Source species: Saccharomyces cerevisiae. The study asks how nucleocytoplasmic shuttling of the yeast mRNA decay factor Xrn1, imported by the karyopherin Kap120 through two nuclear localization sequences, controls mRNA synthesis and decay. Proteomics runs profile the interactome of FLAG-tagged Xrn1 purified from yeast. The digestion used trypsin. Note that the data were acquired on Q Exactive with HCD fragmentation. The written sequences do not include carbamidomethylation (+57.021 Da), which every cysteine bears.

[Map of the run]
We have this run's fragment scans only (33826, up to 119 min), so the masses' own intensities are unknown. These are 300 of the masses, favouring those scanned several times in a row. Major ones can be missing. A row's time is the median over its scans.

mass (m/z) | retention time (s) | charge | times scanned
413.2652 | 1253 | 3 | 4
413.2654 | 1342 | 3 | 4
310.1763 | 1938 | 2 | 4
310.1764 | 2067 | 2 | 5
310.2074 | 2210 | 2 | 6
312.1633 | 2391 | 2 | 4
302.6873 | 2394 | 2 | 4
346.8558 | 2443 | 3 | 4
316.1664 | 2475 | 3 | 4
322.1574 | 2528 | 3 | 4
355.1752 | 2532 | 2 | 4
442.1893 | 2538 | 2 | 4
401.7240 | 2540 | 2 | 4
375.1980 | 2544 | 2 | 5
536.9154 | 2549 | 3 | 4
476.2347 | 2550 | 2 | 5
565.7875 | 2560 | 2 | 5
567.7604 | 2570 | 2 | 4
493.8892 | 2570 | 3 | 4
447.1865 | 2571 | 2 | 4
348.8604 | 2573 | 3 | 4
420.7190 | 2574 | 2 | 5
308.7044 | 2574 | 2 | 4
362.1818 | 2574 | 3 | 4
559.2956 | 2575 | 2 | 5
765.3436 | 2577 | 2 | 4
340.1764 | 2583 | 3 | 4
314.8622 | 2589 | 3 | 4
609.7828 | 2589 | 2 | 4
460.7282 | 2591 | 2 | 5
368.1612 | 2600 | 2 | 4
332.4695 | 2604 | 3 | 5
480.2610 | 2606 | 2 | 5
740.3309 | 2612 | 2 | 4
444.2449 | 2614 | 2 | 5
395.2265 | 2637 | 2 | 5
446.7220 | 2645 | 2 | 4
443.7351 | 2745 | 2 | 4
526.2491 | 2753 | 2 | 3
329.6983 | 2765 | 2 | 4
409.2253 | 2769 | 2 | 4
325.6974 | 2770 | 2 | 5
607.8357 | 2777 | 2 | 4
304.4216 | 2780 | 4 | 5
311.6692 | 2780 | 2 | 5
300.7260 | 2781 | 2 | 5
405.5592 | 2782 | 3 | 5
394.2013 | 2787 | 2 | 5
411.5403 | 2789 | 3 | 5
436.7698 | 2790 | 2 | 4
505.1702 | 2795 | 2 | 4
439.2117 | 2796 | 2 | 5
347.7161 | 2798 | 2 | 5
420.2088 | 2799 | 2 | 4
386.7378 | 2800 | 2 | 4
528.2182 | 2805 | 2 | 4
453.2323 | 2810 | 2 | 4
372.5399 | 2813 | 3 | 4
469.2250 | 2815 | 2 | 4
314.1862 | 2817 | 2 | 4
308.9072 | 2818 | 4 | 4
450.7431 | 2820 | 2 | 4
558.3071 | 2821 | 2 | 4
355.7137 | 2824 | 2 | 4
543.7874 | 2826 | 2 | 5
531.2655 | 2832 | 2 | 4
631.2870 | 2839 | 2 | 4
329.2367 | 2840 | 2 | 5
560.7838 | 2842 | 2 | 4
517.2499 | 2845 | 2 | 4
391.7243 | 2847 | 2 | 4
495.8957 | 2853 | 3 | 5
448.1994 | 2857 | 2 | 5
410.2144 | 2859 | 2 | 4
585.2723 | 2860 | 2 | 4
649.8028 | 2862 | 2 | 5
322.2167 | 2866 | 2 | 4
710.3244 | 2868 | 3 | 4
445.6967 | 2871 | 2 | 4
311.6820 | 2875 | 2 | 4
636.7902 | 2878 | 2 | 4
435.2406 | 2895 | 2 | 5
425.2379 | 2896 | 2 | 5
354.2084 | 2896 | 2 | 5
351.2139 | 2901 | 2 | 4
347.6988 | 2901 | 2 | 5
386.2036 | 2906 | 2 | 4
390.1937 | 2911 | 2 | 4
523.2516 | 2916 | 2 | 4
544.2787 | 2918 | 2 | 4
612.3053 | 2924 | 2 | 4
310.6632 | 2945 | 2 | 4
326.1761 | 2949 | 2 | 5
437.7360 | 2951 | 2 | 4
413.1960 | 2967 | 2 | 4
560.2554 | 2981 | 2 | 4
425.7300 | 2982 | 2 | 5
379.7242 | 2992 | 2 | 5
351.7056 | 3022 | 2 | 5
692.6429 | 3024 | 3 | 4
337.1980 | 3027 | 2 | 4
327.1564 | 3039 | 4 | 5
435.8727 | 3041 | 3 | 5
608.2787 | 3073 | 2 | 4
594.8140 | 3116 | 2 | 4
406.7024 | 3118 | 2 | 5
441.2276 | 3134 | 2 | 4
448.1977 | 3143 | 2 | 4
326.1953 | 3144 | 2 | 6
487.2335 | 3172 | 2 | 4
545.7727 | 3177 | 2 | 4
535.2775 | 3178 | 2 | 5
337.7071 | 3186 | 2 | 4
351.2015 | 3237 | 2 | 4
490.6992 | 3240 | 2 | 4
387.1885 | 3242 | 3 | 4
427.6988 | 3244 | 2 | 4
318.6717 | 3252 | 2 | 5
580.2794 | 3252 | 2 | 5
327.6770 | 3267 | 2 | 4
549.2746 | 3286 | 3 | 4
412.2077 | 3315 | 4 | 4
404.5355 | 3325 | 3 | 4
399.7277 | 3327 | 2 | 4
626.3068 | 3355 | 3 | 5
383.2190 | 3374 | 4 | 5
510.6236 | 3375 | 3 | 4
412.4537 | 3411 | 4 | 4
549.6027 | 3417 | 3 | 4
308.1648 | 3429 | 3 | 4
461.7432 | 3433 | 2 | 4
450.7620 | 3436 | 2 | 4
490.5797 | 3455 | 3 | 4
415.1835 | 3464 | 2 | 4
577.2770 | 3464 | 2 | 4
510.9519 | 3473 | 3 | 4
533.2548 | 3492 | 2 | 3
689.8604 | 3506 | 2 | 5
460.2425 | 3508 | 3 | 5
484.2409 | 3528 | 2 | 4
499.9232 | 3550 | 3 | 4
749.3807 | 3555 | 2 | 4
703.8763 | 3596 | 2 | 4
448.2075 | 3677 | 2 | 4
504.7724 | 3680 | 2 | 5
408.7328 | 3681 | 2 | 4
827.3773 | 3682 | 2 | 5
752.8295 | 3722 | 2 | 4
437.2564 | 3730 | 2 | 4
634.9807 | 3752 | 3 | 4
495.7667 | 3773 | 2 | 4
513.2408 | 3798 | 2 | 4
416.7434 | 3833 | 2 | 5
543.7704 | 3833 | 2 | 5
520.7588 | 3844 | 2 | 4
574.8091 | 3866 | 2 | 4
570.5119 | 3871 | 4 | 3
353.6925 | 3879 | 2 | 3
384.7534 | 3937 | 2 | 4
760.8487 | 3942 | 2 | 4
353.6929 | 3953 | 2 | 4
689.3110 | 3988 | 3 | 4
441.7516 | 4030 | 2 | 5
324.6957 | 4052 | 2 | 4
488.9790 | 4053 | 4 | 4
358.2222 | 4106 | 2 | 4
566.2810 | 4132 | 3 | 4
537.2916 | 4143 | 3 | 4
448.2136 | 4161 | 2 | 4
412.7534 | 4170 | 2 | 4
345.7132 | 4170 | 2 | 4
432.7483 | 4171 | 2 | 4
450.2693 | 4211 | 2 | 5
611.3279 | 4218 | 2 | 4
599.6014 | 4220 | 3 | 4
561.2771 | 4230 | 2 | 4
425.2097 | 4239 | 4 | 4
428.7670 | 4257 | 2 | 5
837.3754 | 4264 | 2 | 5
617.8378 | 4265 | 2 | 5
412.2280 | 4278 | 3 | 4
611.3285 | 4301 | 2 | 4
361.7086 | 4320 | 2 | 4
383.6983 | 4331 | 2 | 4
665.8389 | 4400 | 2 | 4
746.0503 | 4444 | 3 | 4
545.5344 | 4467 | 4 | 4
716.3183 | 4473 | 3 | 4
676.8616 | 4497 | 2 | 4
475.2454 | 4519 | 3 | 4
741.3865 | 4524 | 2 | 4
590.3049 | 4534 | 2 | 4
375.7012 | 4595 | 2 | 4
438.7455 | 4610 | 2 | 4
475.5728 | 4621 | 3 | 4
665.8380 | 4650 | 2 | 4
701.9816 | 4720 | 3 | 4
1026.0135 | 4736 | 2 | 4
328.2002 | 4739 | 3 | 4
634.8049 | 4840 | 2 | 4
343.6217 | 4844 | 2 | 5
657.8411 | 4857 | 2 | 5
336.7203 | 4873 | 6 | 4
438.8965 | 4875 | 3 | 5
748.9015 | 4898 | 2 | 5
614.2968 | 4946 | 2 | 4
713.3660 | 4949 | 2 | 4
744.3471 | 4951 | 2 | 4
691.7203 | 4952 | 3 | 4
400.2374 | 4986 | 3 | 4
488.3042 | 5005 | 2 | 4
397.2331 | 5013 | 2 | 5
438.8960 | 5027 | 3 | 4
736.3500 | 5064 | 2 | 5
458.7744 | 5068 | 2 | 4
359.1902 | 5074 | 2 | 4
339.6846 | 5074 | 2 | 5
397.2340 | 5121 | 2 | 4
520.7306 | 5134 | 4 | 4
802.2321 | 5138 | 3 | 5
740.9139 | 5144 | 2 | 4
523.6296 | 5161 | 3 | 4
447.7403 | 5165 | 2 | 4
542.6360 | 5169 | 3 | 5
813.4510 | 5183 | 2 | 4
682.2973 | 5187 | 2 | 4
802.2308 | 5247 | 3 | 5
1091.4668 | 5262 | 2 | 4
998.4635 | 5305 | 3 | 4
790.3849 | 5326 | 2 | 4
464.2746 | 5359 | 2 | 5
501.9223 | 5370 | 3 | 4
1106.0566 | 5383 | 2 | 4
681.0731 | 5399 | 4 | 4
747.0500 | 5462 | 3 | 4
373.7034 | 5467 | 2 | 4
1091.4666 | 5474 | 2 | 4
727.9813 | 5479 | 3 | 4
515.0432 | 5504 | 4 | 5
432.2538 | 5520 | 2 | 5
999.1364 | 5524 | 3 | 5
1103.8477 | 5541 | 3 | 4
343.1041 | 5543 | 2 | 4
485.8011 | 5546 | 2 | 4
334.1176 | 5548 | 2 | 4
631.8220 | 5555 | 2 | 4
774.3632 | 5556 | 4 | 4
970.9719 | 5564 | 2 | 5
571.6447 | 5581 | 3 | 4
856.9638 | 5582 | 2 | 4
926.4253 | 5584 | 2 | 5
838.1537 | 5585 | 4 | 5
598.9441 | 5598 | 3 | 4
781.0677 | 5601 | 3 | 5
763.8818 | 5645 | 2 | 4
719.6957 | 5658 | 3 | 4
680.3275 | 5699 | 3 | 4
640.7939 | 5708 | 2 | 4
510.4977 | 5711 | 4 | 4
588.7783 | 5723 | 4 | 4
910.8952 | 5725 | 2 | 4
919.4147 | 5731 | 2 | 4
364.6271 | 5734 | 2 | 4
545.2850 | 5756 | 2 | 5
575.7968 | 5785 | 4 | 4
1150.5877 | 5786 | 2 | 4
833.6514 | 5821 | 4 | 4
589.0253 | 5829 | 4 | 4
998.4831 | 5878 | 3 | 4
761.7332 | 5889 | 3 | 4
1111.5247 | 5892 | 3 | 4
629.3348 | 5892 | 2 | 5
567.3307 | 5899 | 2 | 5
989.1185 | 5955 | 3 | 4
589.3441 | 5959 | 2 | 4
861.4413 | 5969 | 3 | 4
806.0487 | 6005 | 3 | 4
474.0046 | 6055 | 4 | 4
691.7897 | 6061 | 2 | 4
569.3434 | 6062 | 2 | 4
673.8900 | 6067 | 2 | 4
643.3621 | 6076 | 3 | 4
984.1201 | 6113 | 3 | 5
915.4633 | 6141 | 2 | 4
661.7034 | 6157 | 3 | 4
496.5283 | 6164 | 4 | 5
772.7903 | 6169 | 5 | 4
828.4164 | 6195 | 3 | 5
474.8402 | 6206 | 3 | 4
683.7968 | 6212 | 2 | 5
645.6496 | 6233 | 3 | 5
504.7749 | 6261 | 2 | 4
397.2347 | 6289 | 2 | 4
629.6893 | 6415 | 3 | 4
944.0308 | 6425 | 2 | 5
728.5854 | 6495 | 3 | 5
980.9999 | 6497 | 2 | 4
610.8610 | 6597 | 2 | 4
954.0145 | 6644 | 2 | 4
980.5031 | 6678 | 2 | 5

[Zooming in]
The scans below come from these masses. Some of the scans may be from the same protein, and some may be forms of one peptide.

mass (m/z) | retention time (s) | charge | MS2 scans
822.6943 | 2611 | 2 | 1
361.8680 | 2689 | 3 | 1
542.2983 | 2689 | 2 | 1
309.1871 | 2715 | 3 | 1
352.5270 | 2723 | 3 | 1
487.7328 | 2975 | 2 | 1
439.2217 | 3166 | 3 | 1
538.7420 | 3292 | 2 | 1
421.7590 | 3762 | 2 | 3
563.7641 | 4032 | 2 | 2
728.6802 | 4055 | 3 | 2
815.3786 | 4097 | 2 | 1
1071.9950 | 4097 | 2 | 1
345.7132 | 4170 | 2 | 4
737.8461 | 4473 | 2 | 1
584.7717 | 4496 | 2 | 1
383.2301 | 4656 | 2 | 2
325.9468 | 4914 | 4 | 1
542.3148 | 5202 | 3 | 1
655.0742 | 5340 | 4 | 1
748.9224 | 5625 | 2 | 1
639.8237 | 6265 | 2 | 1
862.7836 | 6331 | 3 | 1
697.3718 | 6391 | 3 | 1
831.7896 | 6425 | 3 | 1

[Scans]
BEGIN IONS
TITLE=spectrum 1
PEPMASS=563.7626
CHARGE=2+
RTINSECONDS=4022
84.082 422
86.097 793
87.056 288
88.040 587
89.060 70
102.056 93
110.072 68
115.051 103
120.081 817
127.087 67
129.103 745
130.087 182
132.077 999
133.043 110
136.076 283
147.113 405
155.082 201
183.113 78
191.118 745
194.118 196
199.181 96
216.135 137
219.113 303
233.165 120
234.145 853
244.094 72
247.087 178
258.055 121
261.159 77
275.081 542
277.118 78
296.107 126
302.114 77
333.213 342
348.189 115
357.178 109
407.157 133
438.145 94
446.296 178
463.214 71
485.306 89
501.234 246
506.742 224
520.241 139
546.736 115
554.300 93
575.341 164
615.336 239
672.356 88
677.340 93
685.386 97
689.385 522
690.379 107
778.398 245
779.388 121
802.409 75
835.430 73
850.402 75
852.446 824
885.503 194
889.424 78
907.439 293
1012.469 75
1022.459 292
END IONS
Candidate peptides: {"NCYNELVSK": "99%"}
Fragment matches: 84.08 K-NH3 immonium; 86.10 L/I immonium; 87.06 a1+; 102.06 E immonium; 129.10 y1-H2O+; 130.09 y1-NH3+; 133.04 C(cam) immonium; 136.08 Y immonium; 147.11 y1+; 216.14 y2-H2O+; 234.15 y2+; 244.09 internal NE; 247.09 a2+; 258.06 b2-NH3+; 275.08 b2+; 333.21 y3+; 357.18 internal NEL; 407.16 internal YNE; 438.15 b3+; 446.30 y4+; 506.74 y8++; 520.24 internal YNEL; 575.34 y5+; 672.36 y6-NH3+; 689.39 y6+; 852.45 y7+; 1012.47 y8+
Probably mixed in: AFETLTDSNK/2 at m/z 563.28, with 219.11 b2+; 348.19 y3+; 463.21 y4+; 778.40 y7+; 907.44 y8+

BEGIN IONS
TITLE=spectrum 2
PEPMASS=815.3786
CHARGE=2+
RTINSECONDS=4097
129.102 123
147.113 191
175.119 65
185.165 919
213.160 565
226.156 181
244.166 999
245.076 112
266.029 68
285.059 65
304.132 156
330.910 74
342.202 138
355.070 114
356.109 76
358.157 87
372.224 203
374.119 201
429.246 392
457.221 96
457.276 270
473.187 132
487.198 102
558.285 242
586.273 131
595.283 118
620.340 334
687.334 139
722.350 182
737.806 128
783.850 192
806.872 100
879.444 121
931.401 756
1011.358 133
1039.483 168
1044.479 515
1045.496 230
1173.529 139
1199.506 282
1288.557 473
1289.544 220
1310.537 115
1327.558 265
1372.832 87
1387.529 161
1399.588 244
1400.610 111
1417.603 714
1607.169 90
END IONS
Candidate peptides: {"LVEDEIDEEEGPQK": "98%"}
Fragment matches: 129.10 y1-H2O+; 147.11 y1+; 185.17 a2+; 213.16 b2+; 245.08 internal ED; 342.20 b3+; 356.11 internal EDE-H2O; 372.22 y3+; 374.12 internal EDE; 429.25 y4+; 473.19 internal VEDE; 558.29 y5+; 586.27 b5+; 687.33 y6+; 806.87 prec-NH3++; 931.40 y8+; 1044.48 y9+; 1173.53 y10+; 1288.56 y11+; 1399.59 y12-H2O+; 1417.60 y12+
Probably mixed in: VGM(+15.99)QCCCVYGGVPK/2 at m/z 815.85, with 244.17 y2+; 304.13 b3+; 457.28 y5+; 620.34 y6+; 879.44 y8+; 1011.36 b8+; 1199.51 y10+; 1327.56 y11+; 1387.53 b12+

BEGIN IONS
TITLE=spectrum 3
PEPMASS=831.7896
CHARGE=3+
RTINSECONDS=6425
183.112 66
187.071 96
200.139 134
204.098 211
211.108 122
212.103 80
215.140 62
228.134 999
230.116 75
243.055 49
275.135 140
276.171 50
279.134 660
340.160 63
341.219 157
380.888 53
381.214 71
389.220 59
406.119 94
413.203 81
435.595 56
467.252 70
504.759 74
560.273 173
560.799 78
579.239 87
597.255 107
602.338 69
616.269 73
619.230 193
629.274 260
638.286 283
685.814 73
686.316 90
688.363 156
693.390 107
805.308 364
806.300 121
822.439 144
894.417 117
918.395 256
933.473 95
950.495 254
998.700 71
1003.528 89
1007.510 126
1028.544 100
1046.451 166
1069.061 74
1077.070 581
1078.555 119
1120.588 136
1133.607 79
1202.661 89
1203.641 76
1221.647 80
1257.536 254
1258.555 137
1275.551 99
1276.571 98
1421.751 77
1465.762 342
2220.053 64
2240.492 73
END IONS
Candidate peptides: {"LNLPSDLFKPFATVQEAQLSFK": "90%"}
Fragment matches: 200.14 a2+; 211.11 b2-NH3+; 228.13 b2+; 276.17 y2-H2O+; 341.22 b3+; 381.21 y3+; 413.20 internal LPSD; 560.27 internal PSDLF; 688.36 internal PSDLFK; 693.39 y6+; 822.44 y7+; 933.47 y8-NH3+; 950.50 y8+; 1028.54 y18++; 1077.07 y19++; 1133.61 y20++; 1203.64 y11-H2O+; 1221.65 y11+; 1465.76 y13+

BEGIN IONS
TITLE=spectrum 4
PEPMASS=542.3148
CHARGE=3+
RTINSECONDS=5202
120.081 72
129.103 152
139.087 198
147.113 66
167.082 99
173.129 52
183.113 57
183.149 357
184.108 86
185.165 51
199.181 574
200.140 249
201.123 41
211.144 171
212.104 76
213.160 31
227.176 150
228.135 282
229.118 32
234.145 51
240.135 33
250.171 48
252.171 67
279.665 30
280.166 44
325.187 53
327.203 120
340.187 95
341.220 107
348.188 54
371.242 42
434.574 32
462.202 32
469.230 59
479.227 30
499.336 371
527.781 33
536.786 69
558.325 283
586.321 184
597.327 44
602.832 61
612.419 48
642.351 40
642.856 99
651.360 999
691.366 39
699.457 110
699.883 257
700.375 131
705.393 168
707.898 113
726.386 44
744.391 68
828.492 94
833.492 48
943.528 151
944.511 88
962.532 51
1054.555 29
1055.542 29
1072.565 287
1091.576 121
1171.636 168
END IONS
Candidate peptides: {"LINLVEDESLPVRK": "99%"}
Fragment matches: 129.10 y1-H2O+; 147.11 y1+; 199.18 a2+; 227.18 b2+; 250.17 y4++; 327.20 internal NLV; 341.22 b3+; 499.34 y4+; 527.78 y9-H2O++; 536.79 y9++; 586.32 y10++; 612.42 y5+; 691.37 y12-NH3++; 699.46 y6+; 699.88 y12++; 828.49 y7+; 943.53 y8+; 1054.56 y9-H2O+; 1055.54 y9-NH3+; 1072.57 y9+; 1171.64 y10+

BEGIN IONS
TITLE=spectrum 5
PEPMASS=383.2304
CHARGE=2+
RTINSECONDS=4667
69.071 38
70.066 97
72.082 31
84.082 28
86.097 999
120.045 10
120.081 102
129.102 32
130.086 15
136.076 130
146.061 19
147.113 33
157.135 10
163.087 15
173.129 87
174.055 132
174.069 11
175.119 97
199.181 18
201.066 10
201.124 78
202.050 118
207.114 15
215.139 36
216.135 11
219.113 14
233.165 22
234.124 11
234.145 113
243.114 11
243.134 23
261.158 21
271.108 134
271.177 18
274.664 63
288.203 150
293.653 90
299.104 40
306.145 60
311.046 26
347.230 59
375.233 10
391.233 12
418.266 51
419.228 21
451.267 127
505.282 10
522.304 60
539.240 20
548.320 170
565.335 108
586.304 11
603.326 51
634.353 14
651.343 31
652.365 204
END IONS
Candidate peptides: {"ISFAISK": "99%"}
Fragment matches: 84.08 K-NH3 immonium; 86.10 L/I immonium; 120.08 F immonium; 129.10 y1-H2O+; 130.09 y1-NH3+; 147.11 y1+; 173.13 a2+; 201.12 b2+; 216.14 y2-H2O+; 219.11 internal FA; 234.15 y2+; 306.15 internal SFA; 347.23 y3+; 391.23 a4+; 418.27 y4+; 419.23 b4+; 565.34 y5+; 634.35 y6-H2O+; 652.37 y6+

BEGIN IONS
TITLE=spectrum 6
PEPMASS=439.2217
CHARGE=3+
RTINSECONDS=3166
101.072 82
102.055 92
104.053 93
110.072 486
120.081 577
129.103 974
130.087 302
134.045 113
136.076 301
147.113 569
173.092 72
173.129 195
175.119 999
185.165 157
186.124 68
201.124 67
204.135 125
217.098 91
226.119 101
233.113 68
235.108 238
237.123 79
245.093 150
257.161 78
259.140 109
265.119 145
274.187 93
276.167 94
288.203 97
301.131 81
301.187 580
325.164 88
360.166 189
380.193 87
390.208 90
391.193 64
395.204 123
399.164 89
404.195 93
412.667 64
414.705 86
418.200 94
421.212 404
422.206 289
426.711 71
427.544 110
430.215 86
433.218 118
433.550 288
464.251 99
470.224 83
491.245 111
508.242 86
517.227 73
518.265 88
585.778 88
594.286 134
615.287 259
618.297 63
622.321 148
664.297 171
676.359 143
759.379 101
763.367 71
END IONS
Candidate peptides: {"KNWQHSAYPGK": "99%"}
Fragment matches: 101.07 Q immonium; 110.07 H immonium; 129.10 y1-H2O+; 130.09 y1-NH3+; 136.08 Y immonium; 147.11 y1+; 186.12 y2-H2O+; 204.14 y2+; 226.12 b2-NH3+; 301.19 y3+; 380.19 y7++; 391.19 b6++; 418.20 b7-NH3++; 426.71 b7++; 433.22 prec-H2O+++; 433.55 prec-NH3+++; 464.25 y4+; 508.24 b8++; 518.27 y5-NH3+; 585.78 y10-NH3++; 594.29 y10++; 622.32 y6+; 759.38 y7+; 763.37 b6-H2O+

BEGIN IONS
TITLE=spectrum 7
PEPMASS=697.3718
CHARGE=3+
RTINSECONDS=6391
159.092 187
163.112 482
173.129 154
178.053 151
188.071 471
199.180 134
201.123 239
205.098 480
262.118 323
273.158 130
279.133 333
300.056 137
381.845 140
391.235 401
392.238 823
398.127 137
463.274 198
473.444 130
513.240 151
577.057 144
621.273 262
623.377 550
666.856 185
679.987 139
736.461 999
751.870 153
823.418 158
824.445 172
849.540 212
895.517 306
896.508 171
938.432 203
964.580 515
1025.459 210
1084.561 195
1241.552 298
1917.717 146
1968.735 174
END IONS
Candidate peptides: {"FPHVLNDDSTDIISYLIK": "90%"}
Fragment matches: 513.24 b9++; 621.27 b11++; 623.38 y5+; 736.46 y6+; 823.42 b7+; 849.54 y7+; 938.43 b8+; 964.58 y8+; 1025.46 b9+; 1241.55 b11+

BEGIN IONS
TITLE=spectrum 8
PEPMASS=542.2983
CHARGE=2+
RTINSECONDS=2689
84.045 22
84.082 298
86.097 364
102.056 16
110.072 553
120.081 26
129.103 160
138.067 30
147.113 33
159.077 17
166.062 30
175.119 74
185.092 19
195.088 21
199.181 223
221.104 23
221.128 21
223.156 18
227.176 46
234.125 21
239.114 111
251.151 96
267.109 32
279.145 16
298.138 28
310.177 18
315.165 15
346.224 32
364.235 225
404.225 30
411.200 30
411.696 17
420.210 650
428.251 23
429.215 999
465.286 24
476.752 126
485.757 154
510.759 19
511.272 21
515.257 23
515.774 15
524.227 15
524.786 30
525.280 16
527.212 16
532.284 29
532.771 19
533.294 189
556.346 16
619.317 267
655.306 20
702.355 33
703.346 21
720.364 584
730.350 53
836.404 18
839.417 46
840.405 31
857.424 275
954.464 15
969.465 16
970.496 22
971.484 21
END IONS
Candidate peptides: {"ILHTSQTQR": "99%"}
Fragment matches: 84.05 Q-NH3 immonium; 86.10 L/I immonium; 110.07 H immonium; 175.12 y1+; 199.18 a2+; 221.10 internal HT-H2O; 223.16 internal LH-CO; 227.18 b2+; 239.11 internal HT; 251.15 internal LH; 346.22 b3-H2O+; 364.24 b3+; 404.23 y3+; 420.21 y7-H2O++; 429.22 y7++; 465.29 b4+; 476.75 y8-H2O++; 485.76 y8++; 515.26 y4-NH3+; 532.28 y4+; 533.29 prec-H2O++; 619.32 y5+; 702.36 y6-H2O+; 720.36 y6+; 839.42 y7-H2O+; 840.41 y7-NH3+; 857.42 y7+

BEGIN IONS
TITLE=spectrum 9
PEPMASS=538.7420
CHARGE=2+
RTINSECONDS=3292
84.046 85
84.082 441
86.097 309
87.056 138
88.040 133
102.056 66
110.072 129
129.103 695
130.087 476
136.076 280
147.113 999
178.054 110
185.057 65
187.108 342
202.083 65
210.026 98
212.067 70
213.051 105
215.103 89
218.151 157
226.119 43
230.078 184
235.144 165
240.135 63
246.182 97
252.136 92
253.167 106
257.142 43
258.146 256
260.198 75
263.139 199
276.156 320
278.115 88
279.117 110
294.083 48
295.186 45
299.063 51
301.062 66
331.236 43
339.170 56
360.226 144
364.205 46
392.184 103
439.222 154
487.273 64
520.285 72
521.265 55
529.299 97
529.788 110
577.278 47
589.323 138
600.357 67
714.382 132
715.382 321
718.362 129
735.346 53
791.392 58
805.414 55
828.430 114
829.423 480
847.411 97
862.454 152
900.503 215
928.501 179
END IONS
Candidate peptides: {"DNEEEEIAK": "99%"}
Fragment matches: 84.05 E-H2O immonium; 84.08 K-NH3 immonium; 86.10 L/I immonium; 87.06 N immonium; 88.04 a1+; 102.06 E immonium; 129.10 y1-H2O+; 130.09 y1-NH3+; 147.11 y1+; 202.08 a2+; 212.07 b2-H2O+; 213.05 b2-NH3+; 218.15 y2+; 230.08 b2+; 331.24 y3+; 589.32 y5+; 718.36 y6+; 847.41 y7+

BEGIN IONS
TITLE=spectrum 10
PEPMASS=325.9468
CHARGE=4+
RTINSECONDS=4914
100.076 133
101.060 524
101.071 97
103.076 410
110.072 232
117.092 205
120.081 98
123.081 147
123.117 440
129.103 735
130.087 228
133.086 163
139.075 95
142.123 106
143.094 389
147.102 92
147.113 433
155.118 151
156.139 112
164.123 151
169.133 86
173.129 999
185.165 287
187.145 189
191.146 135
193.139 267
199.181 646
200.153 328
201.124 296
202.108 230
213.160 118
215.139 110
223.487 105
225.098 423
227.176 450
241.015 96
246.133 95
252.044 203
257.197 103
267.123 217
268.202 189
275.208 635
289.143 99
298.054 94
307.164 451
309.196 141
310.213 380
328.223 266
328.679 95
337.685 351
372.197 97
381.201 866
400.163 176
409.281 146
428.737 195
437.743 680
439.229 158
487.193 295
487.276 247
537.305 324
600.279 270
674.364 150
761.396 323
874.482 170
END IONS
Candidate peptides: {"LLTVLSHFDKK": "99%"}
Fragment matches: 110.07 H immonium; 120.08 F immonium; 129.10 y1-H2O+; 130.09 y1-NH3+; 147.11 y1+; 173.13 internal TV-CO; 185.17 internal VL-CO; 187.15 internal LT-CO; 199.18 a2+; 201.12 internal TV; 213.16 internal VL; 215.14 internal LT; 225.10 internal SH; 227.18 b2+; 257.20 y2-H2O+; 275.21 y2+; 310.21 b3-H2O+; 328.22 b3+; 328.68 y5-H2O++; 337.69 y5++; 372.20 y6-H2O++; 381.20 y6++; 400.16 internal HFD; 409.28 b4-H2O+; 428.74 y7-H2O++; 437.74 y7++; 487.19 internal SHFD; 487.28 y8++; 537.31 y4+; 674.36 y5+; 761.40 y6+; 874.48 y7+

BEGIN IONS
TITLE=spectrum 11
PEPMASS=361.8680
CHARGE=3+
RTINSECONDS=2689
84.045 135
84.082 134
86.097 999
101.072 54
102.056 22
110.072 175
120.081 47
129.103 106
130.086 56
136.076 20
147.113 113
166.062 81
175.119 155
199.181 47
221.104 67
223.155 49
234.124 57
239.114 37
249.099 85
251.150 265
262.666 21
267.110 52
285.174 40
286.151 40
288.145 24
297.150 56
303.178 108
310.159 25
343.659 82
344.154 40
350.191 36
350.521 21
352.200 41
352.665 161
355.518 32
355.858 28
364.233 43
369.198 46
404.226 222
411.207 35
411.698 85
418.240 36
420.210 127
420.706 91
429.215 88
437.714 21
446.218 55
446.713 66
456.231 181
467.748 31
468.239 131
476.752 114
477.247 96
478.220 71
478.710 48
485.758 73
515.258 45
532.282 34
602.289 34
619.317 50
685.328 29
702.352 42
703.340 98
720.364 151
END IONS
The same neutral mass as scan 8, in a different charge state and at about the same time. Recurring here: that scan's b3+, y1+, y3+, y4+, y5+, y6+, y7++ and y8++.
Candidate peptides: {"ILHTSQTQR": "99%"}
Fragment matches: 84.05 Q-NH3 immonium; 86.10 L/I immonium; 101.07 Q immonium; 110.07 H immonium; 175.12 y1+; 199.18 a2+; 221.10 internal HT-H2O; 223.16 internal LH-CO; 239.11 internal HT; 251.15 internal LH; 286.15 y2-NH3+; 303.18 y2+; 310.16 y5++; 352.20 internal LHT; 364.23 b3+; 404.23 y3+; 420.21 y7-H2O++; 420.71 y7-NH3++; 429.22 y7++; 476.75 y8-H2O++; 477.25 y8-NH3++; 485.76 y8++; 515.26 y4-NH3+; 532.28 y4+; 602.29 y5-NH3+; 619.32 y5+; 702.35 y6-H2O+; 703.34 y6-NH3+; 720.36 y6+

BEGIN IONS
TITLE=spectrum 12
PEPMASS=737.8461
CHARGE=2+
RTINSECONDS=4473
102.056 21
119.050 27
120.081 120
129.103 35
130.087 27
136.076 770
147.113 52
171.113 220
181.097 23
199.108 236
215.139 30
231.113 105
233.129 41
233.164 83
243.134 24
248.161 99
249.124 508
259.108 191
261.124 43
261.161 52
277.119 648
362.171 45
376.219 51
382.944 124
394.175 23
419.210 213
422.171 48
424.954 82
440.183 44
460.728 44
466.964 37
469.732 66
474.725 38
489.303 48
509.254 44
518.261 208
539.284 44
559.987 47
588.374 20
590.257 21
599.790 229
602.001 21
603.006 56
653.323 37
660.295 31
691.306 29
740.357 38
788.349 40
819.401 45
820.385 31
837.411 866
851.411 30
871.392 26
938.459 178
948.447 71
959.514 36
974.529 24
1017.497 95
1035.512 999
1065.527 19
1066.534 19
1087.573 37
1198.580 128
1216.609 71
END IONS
Candidate peptides: {"EFYPTPSNYQTK": "99%"}
Fragment matches: 102.06 a1+; 120.08 F immonium; 129.10 y1-H2O+; 130.09 y1-NH3+; 136.08 Y immonium; 147.11 y1+; 171.11 internal PT-CO; 181.10 internal PT-H2O; 199.11 internal PT; 233.13 internal YP-CO; 248.16 y2+; 249.12 a2+; 259.11 b2-H2O+; 261.12 internal YP; 277.12 b2+; 362.17 y6-NH3++; 376.22 y3+; 419.21 y7++; 422.17 b3-H2O+; 440.18 b3+; 460.73 y8-H2O++; 469.73 y8++; 509.25 y9-H2O++; 518.26 y9++; 539.28 y4+; 590.26 internal PSNYQ; 599.79 y10++; 653.32 y5+; 660.30 internal PTPSNY; 691.31 internal PSNYQT; 740.36 y6+; 819.40 y7-H2O+; 820.39 y7-NH3+; 837.41 y7+; 938.46 y8+; 1017.50 y9-H2O+; 1035.51 y9+; 1198.58 y10+

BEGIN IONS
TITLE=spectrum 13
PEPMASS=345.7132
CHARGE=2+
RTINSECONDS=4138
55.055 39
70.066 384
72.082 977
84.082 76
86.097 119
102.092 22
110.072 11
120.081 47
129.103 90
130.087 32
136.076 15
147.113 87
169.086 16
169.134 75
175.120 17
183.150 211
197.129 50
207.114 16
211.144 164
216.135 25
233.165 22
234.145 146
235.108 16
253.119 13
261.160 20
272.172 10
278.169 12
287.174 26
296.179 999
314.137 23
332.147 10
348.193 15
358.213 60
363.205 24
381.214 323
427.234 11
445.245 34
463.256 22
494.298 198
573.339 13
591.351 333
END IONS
Candidate peptides: none found

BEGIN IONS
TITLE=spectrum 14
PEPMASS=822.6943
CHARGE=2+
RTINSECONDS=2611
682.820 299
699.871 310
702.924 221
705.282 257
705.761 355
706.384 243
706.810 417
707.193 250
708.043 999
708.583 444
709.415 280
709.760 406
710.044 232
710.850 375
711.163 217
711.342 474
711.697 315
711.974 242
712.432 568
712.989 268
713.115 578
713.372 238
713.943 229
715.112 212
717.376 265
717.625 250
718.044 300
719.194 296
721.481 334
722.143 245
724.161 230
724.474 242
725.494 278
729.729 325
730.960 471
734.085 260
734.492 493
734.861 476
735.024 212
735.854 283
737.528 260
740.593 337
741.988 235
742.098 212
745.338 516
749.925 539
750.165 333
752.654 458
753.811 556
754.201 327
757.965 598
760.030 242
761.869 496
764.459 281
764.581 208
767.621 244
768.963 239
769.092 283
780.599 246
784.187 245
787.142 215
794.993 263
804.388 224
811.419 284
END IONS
Candidate peptides: no confident match

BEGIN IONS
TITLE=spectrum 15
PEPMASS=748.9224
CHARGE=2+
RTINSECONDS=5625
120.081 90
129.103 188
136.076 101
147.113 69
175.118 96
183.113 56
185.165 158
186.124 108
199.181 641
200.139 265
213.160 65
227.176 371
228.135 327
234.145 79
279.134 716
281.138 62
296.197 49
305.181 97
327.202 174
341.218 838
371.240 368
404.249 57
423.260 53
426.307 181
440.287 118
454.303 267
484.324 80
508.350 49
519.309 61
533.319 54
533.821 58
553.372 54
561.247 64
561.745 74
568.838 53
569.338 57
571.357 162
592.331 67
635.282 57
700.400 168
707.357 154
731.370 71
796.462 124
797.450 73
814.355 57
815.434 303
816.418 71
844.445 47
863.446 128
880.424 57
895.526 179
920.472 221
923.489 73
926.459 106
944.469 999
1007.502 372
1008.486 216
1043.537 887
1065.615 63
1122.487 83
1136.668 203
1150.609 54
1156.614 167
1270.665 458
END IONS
Compared with scan 4, the neutral mass is about 128.09 Da lighter. The peaks in common include that scan's b2+ and b3+. Shifted by that mass: scan 4's y4+ to 371.24 (y3+ here), y5+ to 484.32 (y4+ here), y6+ to 571.36 (y5+ here), y7+ to 700.40 (y6+ here), y8+ to 815.43 (y7+ here).
Candidate peptides: {"LINLVEDESLPVR": "99%"}
Fragment matches: 175.12 y1+; 185.17 internal LV-CO; 199.18 a2+; 200.14 internal IN-CO; 213.16 internal LV; 227.18 b2+; 228.14 internal IN; 327.20 internal NLV; 341.22 b3+; 371.24 y3+; 426.31 a4+; 440.29 internal INLV; 454.30 b4+; 484.32 y4+; 553.37 b5+; 571.36 y5+; 700.40 y6+; 815.43 y7+; 926.46 y8-H2O+; 944.47 y8+; 1043.54 y9+; 1156.61 y10+; 1270.67 y11+

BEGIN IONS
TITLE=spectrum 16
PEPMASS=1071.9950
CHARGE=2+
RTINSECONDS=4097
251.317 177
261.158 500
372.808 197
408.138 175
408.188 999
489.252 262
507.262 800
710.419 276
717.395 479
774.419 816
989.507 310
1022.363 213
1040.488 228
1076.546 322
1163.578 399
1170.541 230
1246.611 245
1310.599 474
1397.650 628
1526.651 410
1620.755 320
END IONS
Candidate peptides: {"FLNNQESM(+15.99)SSSQGPIVM(+15.99)NK": "99%"}
Fragment matches: 261.16 b2+; 408.19 y3+; 489.25 b4+; 507.26 y4+; 710.42 y7-CH4SO+; 717.40 y6+; 774.42 y7+; 989.51 y9+; 1076.55 y10+; 1163.58 y11+; 1246.61 y12-CH4SO+; 1310.60 y12+; 1397.65 y13+

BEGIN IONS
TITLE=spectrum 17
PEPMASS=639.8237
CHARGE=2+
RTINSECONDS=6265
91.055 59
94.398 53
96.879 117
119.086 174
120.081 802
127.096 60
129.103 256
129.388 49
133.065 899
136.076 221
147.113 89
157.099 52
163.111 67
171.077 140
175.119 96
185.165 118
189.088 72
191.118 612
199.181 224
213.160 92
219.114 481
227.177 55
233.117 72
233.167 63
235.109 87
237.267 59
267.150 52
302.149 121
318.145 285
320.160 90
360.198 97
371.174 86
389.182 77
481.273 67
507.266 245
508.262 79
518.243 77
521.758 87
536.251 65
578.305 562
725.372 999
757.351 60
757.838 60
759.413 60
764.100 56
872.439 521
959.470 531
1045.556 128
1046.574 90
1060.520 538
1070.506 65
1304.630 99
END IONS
Candidate peptides: {"AFTSFFAFNAR": "90%"}
Fragment matches: 120.08 F immonium; 171.08 internal TS-H2O; 175.12 y1+; 189.09 internal TS; 191.12 a2+; 219.11 b2+; 235.11 internal SF; 302.15 b3-H2O+; 320.16 b3+; 360.20 y3+; 389.18 b4-H2O+; 507.27 y4+; 521.76 y9-H2O++; 536.25 b5-H2O+; 578.31 y5+; 725.37 y6+; 872.44 y7+; 959.47 y8+; 1060.52 y9+

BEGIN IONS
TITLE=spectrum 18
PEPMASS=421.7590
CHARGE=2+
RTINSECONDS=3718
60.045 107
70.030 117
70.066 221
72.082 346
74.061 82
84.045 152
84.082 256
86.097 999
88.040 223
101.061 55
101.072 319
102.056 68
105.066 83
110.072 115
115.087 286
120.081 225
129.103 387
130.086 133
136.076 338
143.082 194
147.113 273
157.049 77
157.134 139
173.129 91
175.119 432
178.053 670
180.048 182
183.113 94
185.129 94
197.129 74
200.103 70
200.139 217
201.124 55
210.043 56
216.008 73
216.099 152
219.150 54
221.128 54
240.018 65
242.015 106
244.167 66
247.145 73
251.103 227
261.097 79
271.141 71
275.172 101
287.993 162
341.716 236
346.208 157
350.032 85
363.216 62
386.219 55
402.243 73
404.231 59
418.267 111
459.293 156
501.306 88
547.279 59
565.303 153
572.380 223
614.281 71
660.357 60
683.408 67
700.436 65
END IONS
Candidate peptides: {"AAQLLAGAK": "99%"}
Fragment matches: 84.05 Q-NH3 immonium; 84.08 K-NH3 immonium; 86.10 L/I immonium; 101.07 Q immonium; 115.09 a2+; 129.10 y1-H2O+; 130.09 y1-NH3+; 143.08 b2+; 147.11 y1+; 200.10 internal AGA; 200.14 y2-H2O+; 201.12 y2-NH3+; 271.14 b3+; 275.17 y3+; 346.21 y4+; 459.29 y5+; 572.38 y6+; 683.41 y7-NH3+; 700.44 y7+

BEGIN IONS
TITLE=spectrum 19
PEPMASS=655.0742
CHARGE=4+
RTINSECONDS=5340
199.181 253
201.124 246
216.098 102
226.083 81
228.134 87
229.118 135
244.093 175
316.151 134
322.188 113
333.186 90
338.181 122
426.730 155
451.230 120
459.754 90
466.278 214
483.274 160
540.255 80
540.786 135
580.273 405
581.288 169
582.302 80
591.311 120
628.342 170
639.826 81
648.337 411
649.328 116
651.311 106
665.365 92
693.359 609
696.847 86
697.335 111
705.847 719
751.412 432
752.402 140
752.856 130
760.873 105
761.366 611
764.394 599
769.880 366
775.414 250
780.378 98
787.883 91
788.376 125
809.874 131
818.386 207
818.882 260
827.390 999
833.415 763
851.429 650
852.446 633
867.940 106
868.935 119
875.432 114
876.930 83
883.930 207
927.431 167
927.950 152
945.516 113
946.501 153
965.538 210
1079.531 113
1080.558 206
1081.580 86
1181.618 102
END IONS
Candidate peptides: {"ALHEELASLDQDNTDLTGLDKYR": "99%"}
Fragment matches: 201.12 internal SL; 216.10 internal NT; 229.12 internal LD; 244.09 internal DQ; 316.15 internal SLD; 322.19 b3+; 338.18 y2+; 426.73 y7++; 451.23 b4+; 466.28 y3+; 483.27 y8++; 540.79 y9++; 580.27 b5+; 582.30 y10-H2O++; 591.31 y10++; 639.83 y11-NH3++; 648.34 y11++; 665.37 a6+; 693.36 b6+; 696.85 y12-H2O++; 697.34 y12-NH3++; 705.85 y12++; 751.41 y6+; 760.87 y13-H2O++; 761.37 y13-NH3++; 764.39 b7+; 769.88 y13++; 818.39 y14-H2O++; 818.88 y14-NH3++; 827.39 y14++; 833.42 b8-H2O+; 851.43 b8+; 852.45 y7+; 875.43 y15-NH3++; 883.93 y15++; 927.43 y16++; 946.50 b9-H2O+; 965.54 y8+; 1079.53 b10+; 1080.56 y9+; 1181.62 y10+

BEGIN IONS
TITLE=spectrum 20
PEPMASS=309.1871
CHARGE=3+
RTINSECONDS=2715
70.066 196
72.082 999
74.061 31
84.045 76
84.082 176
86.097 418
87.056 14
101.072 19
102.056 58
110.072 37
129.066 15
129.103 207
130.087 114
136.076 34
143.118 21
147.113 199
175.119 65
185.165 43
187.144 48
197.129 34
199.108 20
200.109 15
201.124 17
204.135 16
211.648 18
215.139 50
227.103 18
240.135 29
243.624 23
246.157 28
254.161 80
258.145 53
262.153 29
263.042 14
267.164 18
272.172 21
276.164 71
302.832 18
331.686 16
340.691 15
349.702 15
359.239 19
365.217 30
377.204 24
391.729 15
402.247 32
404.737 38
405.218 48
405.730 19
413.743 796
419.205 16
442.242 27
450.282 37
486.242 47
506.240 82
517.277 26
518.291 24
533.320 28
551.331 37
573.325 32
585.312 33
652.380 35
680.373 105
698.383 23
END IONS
Candidate peptides: {"VPRPVTEK": "99%"}
Fragment matches: 70.07 P immonium; 72.08 V immonium; 74.06 y1++; 84.05 E-H2O immonium; 84.08 K-NH3 immonium; 102.06 E immonium; 129.10 y1-H2O+; 130.09 y1-NH3+; 147.11 y1+; 197.13 b2+; 201.12 internal VT; 254.16 internal PR; 258.15 y2-H2O+; 276.16 y7+++; 365.22 y6++; 377.20 y3+; 404.74 y7-H2O++; 413.74 y7++; 450.28 b4+; 551.33 internal PRPVT; 573.33 y5+; 680.37 internal PRPVTE

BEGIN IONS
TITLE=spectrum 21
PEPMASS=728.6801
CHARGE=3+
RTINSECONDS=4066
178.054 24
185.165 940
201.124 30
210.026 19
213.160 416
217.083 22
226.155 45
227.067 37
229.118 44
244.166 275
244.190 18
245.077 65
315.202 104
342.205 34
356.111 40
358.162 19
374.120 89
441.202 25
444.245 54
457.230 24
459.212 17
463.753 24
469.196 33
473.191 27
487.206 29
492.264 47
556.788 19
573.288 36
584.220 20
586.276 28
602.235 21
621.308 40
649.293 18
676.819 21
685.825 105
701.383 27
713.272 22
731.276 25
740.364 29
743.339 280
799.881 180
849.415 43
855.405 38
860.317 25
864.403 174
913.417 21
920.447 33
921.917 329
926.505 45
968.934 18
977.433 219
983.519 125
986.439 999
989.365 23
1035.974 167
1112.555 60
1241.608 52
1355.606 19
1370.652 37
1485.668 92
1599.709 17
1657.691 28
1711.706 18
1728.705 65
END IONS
Compared with scan 2, this peptide measures about 554.28 Da heavier. The peaks in common include scan 2's b2+, b3+ and b5+. Moved by the same mass: scan 2's y1+ to 701.38 (y6+ here), y3+ to 926.51 (y8+ here), y4+ to 983.52 (y9+ here), y5+ to 1112.56 (y10+ here), y6+ to 1241.61 (y11+ here).
Candidate peptides: {"LVEDEIDEEEGPQKEEAPK": "99%"}
Fragment matches: 185.17 a2+; 201.12 internal VE-CO; 213.16 b2+; 217.08 internal ED-CO; 226.16 y2-H2O+; 227.07 internal ED-H2O; 229.12 internal VE; 244.17 y2+; 245.08 internal ED; 315.20 y3+; 342.21 b3+; 356.11 internal EDE-H2O; 358.16 internal DEI; 374.12 internal EDE; 444.25 y4+; 457.23 b4+; 463.75 y8++; 473.19 internal VEDE; 487.21 internal EDEI; 492.26 y9++; 556.79 y10++; 573.29 y5+; 586.28 b5+; 621.31 y11++; 676.82 y12-H2O++; 685.83 y12++; 701.38 y6+; 743.34 y13++; 799.88 y14++; 855.41 y15-H2O++; 864.40 y15++; 913.42 y16-NH3++; 921.92 y16++; 926.51 y8+; 977.43 y17-H2O++; 983.52 y9+; 986.44 y17++; 1035.97 y18++; 1112.56 y10+; 1241.61 y11+; 1370.65 y12+; 1485.67 y13+

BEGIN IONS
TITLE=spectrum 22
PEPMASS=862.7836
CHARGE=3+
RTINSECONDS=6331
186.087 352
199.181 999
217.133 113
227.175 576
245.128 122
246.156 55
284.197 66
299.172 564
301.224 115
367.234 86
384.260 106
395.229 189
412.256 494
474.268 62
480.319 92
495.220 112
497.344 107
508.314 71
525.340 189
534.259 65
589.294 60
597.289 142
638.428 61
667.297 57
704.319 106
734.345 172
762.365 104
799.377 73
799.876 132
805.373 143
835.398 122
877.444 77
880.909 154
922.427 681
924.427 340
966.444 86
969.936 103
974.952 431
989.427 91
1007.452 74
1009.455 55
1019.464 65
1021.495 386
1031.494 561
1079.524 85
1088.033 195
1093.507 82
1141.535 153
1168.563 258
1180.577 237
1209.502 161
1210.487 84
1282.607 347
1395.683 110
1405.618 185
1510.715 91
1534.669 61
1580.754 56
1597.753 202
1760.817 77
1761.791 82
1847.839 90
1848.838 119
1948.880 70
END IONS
Candidate peptides: {"LIGQILTSYSDLNFVSTHSDTFK": "90%"}
Fragment matches: 186.09 internal GQ; 199.18 a2+; 227.18 b2+; 284.20 b3+; 299.17 internal IGQ; 384.26 a4+; 395.23 y3+; 412.26 b4+; 474.27 internal LNFV; 497.34 a5+; 508.31 b5-NH3+; 525.34 b5+; 597.29 y5+; 638.43 b6+; 734.35 y6+; 799.38 y14++; 799.88 y14++ iso1; 835.40 y7+; 880.91 y15++; 922.43 y8+; 924.43 y16++; 966.44 y17-NH3++; 974.95 y17++; 1021.50 y9+; 1031.49 y18++; 1079.52 y19-NH3++; 1088.03 y19++; 1168.56 y10+; 1180.58 y21++; 1282.61 y11+; 1395.68 y12+; 1510.72 y13+; 1597.75 y14+; 1760.82 y15+; 1847.84 y16+; 1848.84 y16+ iso1; 1948.88 y17+

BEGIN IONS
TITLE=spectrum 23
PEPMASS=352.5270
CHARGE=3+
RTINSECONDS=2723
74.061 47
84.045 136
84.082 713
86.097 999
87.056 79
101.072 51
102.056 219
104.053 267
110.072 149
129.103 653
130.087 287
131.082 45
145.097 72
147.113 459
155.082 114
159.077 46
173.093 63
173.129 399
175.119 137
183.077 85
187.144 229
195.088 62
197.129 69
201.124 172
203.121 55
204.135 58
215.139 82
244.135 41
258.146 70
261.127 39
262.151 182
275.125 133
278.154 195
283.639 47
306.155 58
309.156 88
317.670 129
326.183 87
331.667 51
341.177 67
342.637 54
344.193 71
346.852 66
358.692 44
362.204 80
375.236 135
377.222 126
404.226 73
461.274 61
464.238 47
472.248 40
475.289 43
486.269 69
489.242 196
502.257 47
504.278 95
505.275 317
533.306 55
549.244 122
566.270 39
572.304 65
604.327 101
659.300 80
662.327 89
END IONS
Candidate peptides: {"KGHENIVMK": "99%"}
Fragment matches: 74.06 y1++; 84.05 E-H2O immonium; 84.08 K-NH3 immonium; 86.10 L/I immonium; 87.06 N immonium; 102.06 E immonium; 104.05 M immonium; 110.07 H immonium; 129.10 y1-H2O+; 130.09 y1-NH3+; 147.11 y1+; 261.13 y2-NH3+; 275.13 b5-NH3++; 278.15 y2+; 283.64 b5++; 306.16 b3-NH3+; 331.67 b6-NH3++; 346.85 prec-NH3+++; 377.22 y3+; 464.24 y8++; 549.24 b5-NH3+; 566.27 b5+; 662.33 b6-NH3+

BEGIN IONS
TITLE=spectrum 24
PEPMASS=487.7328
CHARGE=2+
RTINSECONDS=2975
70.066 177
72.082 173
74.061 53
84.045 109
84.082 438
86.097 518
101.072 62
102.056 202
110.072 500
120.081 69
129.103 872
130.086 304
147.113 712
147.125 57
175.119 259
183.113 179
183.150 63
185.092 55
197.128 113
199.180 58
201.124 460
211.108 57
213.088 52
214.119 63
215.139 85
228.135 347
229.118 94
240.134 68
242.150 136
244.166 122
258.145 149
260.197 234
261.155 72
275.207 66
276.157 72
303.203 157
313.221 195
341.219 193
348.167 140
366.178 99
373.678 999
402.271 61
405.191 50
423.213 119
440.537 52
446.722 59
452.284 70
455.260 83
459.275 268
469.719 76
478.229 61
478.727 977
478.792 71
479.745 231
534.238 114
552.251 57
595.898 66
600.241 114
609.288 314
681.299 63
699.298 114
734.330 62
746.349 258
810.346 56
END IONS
Candidate peptides: {"EVHGEFEK": "99%"}
Fragment matches: 72.08 V immonium; 84.05 E-H2O immonium; 84.08 K-NH3 immonium; 102.06 a1+; 110.07 H immonium; 120.08 F immonium; 129.10 y1-H2O+; 130.09 y1-NH3+; 147.11 y1+; 201.12 a2+; 211.11 b2-H2O+; 229.12 b2+; 258.15 y2-H2O+; 276.16 y2+; 348.17 b3-H2O+; 366.18 b3+; 373.68 y6++; 405.19 b4-H2O+; 423.21 y7++; 478.73 prec-H2O++; 534.24 b5-H2O+; 609.29 y5+; 681.30 b6-H2O+; 746.35 y6+; 810.35 b7-H2O+

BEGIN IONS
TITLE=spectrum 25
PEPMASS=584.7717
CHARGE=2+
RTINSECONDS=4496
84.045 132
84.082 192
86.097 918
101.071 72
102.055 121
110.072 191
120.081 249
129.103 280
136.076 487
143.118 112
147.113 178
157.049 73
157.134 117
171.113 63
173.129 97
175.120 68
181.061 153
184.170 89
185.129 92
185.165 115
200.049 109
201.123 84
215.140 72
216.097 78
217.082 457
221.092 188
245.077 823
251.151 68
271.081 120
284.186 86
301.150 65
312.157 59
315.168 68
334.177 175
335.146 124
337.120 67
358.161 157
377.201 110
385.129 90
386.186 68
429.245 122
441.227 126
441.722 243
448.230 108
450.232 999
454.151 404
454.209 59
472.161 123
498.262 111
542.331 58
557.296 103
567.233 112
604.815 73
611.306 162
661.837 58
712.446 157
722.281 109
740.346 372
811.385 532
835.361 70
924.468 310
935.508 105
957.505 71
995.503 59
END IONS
Candidate peptides: {"DELAESFTEK": "99%"}
Fragment matches: 84.05 E-H2O immonium; 84.08 K-NH3 immonium; 86.10 L/I immonium; 102.06 E immonium; 120.08 F immonium; 129.10 y1-H2O+; 147.11 y1+; 217.08 a2+; 245.08 b2+; 358.16 b3+; 377.20 y3+; 611.31 y5+; 740.35 y6+; 811.39 y7+; 924.47 y8+

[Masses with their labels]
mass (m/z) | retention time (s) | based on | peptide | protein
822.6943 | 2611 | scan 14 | unlabelled | -
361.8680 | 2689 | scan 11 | ILHTSQTQR | PDS5
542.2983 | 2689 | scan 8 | ILHTSQTQR | PDS5
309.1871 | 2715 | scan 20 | VPRPVTEK | VMA1
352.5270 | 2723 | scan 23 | KGHENIVMK | PDS5
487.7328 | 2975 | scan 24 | EVHGEFEK | VMA1
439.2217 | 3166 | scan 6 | KNWQHSAYPGK | PDS5
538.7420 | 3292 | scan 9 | DNEEEEIAK | RAT1
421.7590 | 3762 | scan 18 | AAQLLAGAK | NET1
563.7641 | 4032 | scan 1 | NCYNELVSK | PDS5
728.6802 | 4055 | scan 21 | LVEDEIDEEEGPQKEEAPK | PDS5
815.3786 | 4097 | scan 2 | LVEDEIDEEEGPQK | PDS5
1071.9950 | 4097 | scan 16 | FLNNQESM(+15.99)SSSQGPIVM(+15.99)NK | PDS5
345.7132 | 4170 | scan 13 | unlabelled | -
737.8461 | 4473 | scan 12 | EFYPTPSNYQTK | PDS5
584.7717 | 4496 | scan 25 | DELAESFTEK | PDS5
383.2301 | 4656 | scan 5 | ISFAISK | PDS5
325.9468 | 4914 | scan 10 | LLTVLSHFDKK | PDS5
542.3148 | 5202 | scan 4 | LINLVEDESLPVRK | PDS5
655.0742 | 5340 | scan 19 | ALHEELASLDQDNTDLTGLDKYR | PDS5
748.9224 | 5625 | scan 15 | LINLVEDESLPVR | PDS5
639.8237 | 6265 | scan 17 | AFTSFFAFNAR | PDS5
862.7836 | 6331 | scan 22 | LIGQILTSYSDLNFVSTHSDTFK | PDS5
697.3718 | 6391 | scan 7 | FPHVLNDDSTDIISYLIK | PDS5
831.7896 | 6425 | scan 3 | LNLPSDLFKPFATVQEAQLSFK | PDS5

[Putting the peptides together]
- Scans 1, 2, 3, 4, 5, 6, 7, 8, 10, 11, 12, 15, 16, 17, 19, 21, 22, 23 and 25: 18 peptides of Sister chromatid cohesion protein PDS5 (PDS5, Q04264). These scans cover residues 34-56, 302-324, 490-511, 515-521, 528-546, 598-606, 800-817, 873-882, 904-915, 945-958, 1084-1102, 1129-1161, 1183-1191 and 1248-1256 of its 1277 residues.
- Scans 20 and 24: 2 peptides of V-type proton ATPase catalytic subunit A (VMA1, P17255). These scans cover residues 220-227 and 1050-1057 of its 1071 residues.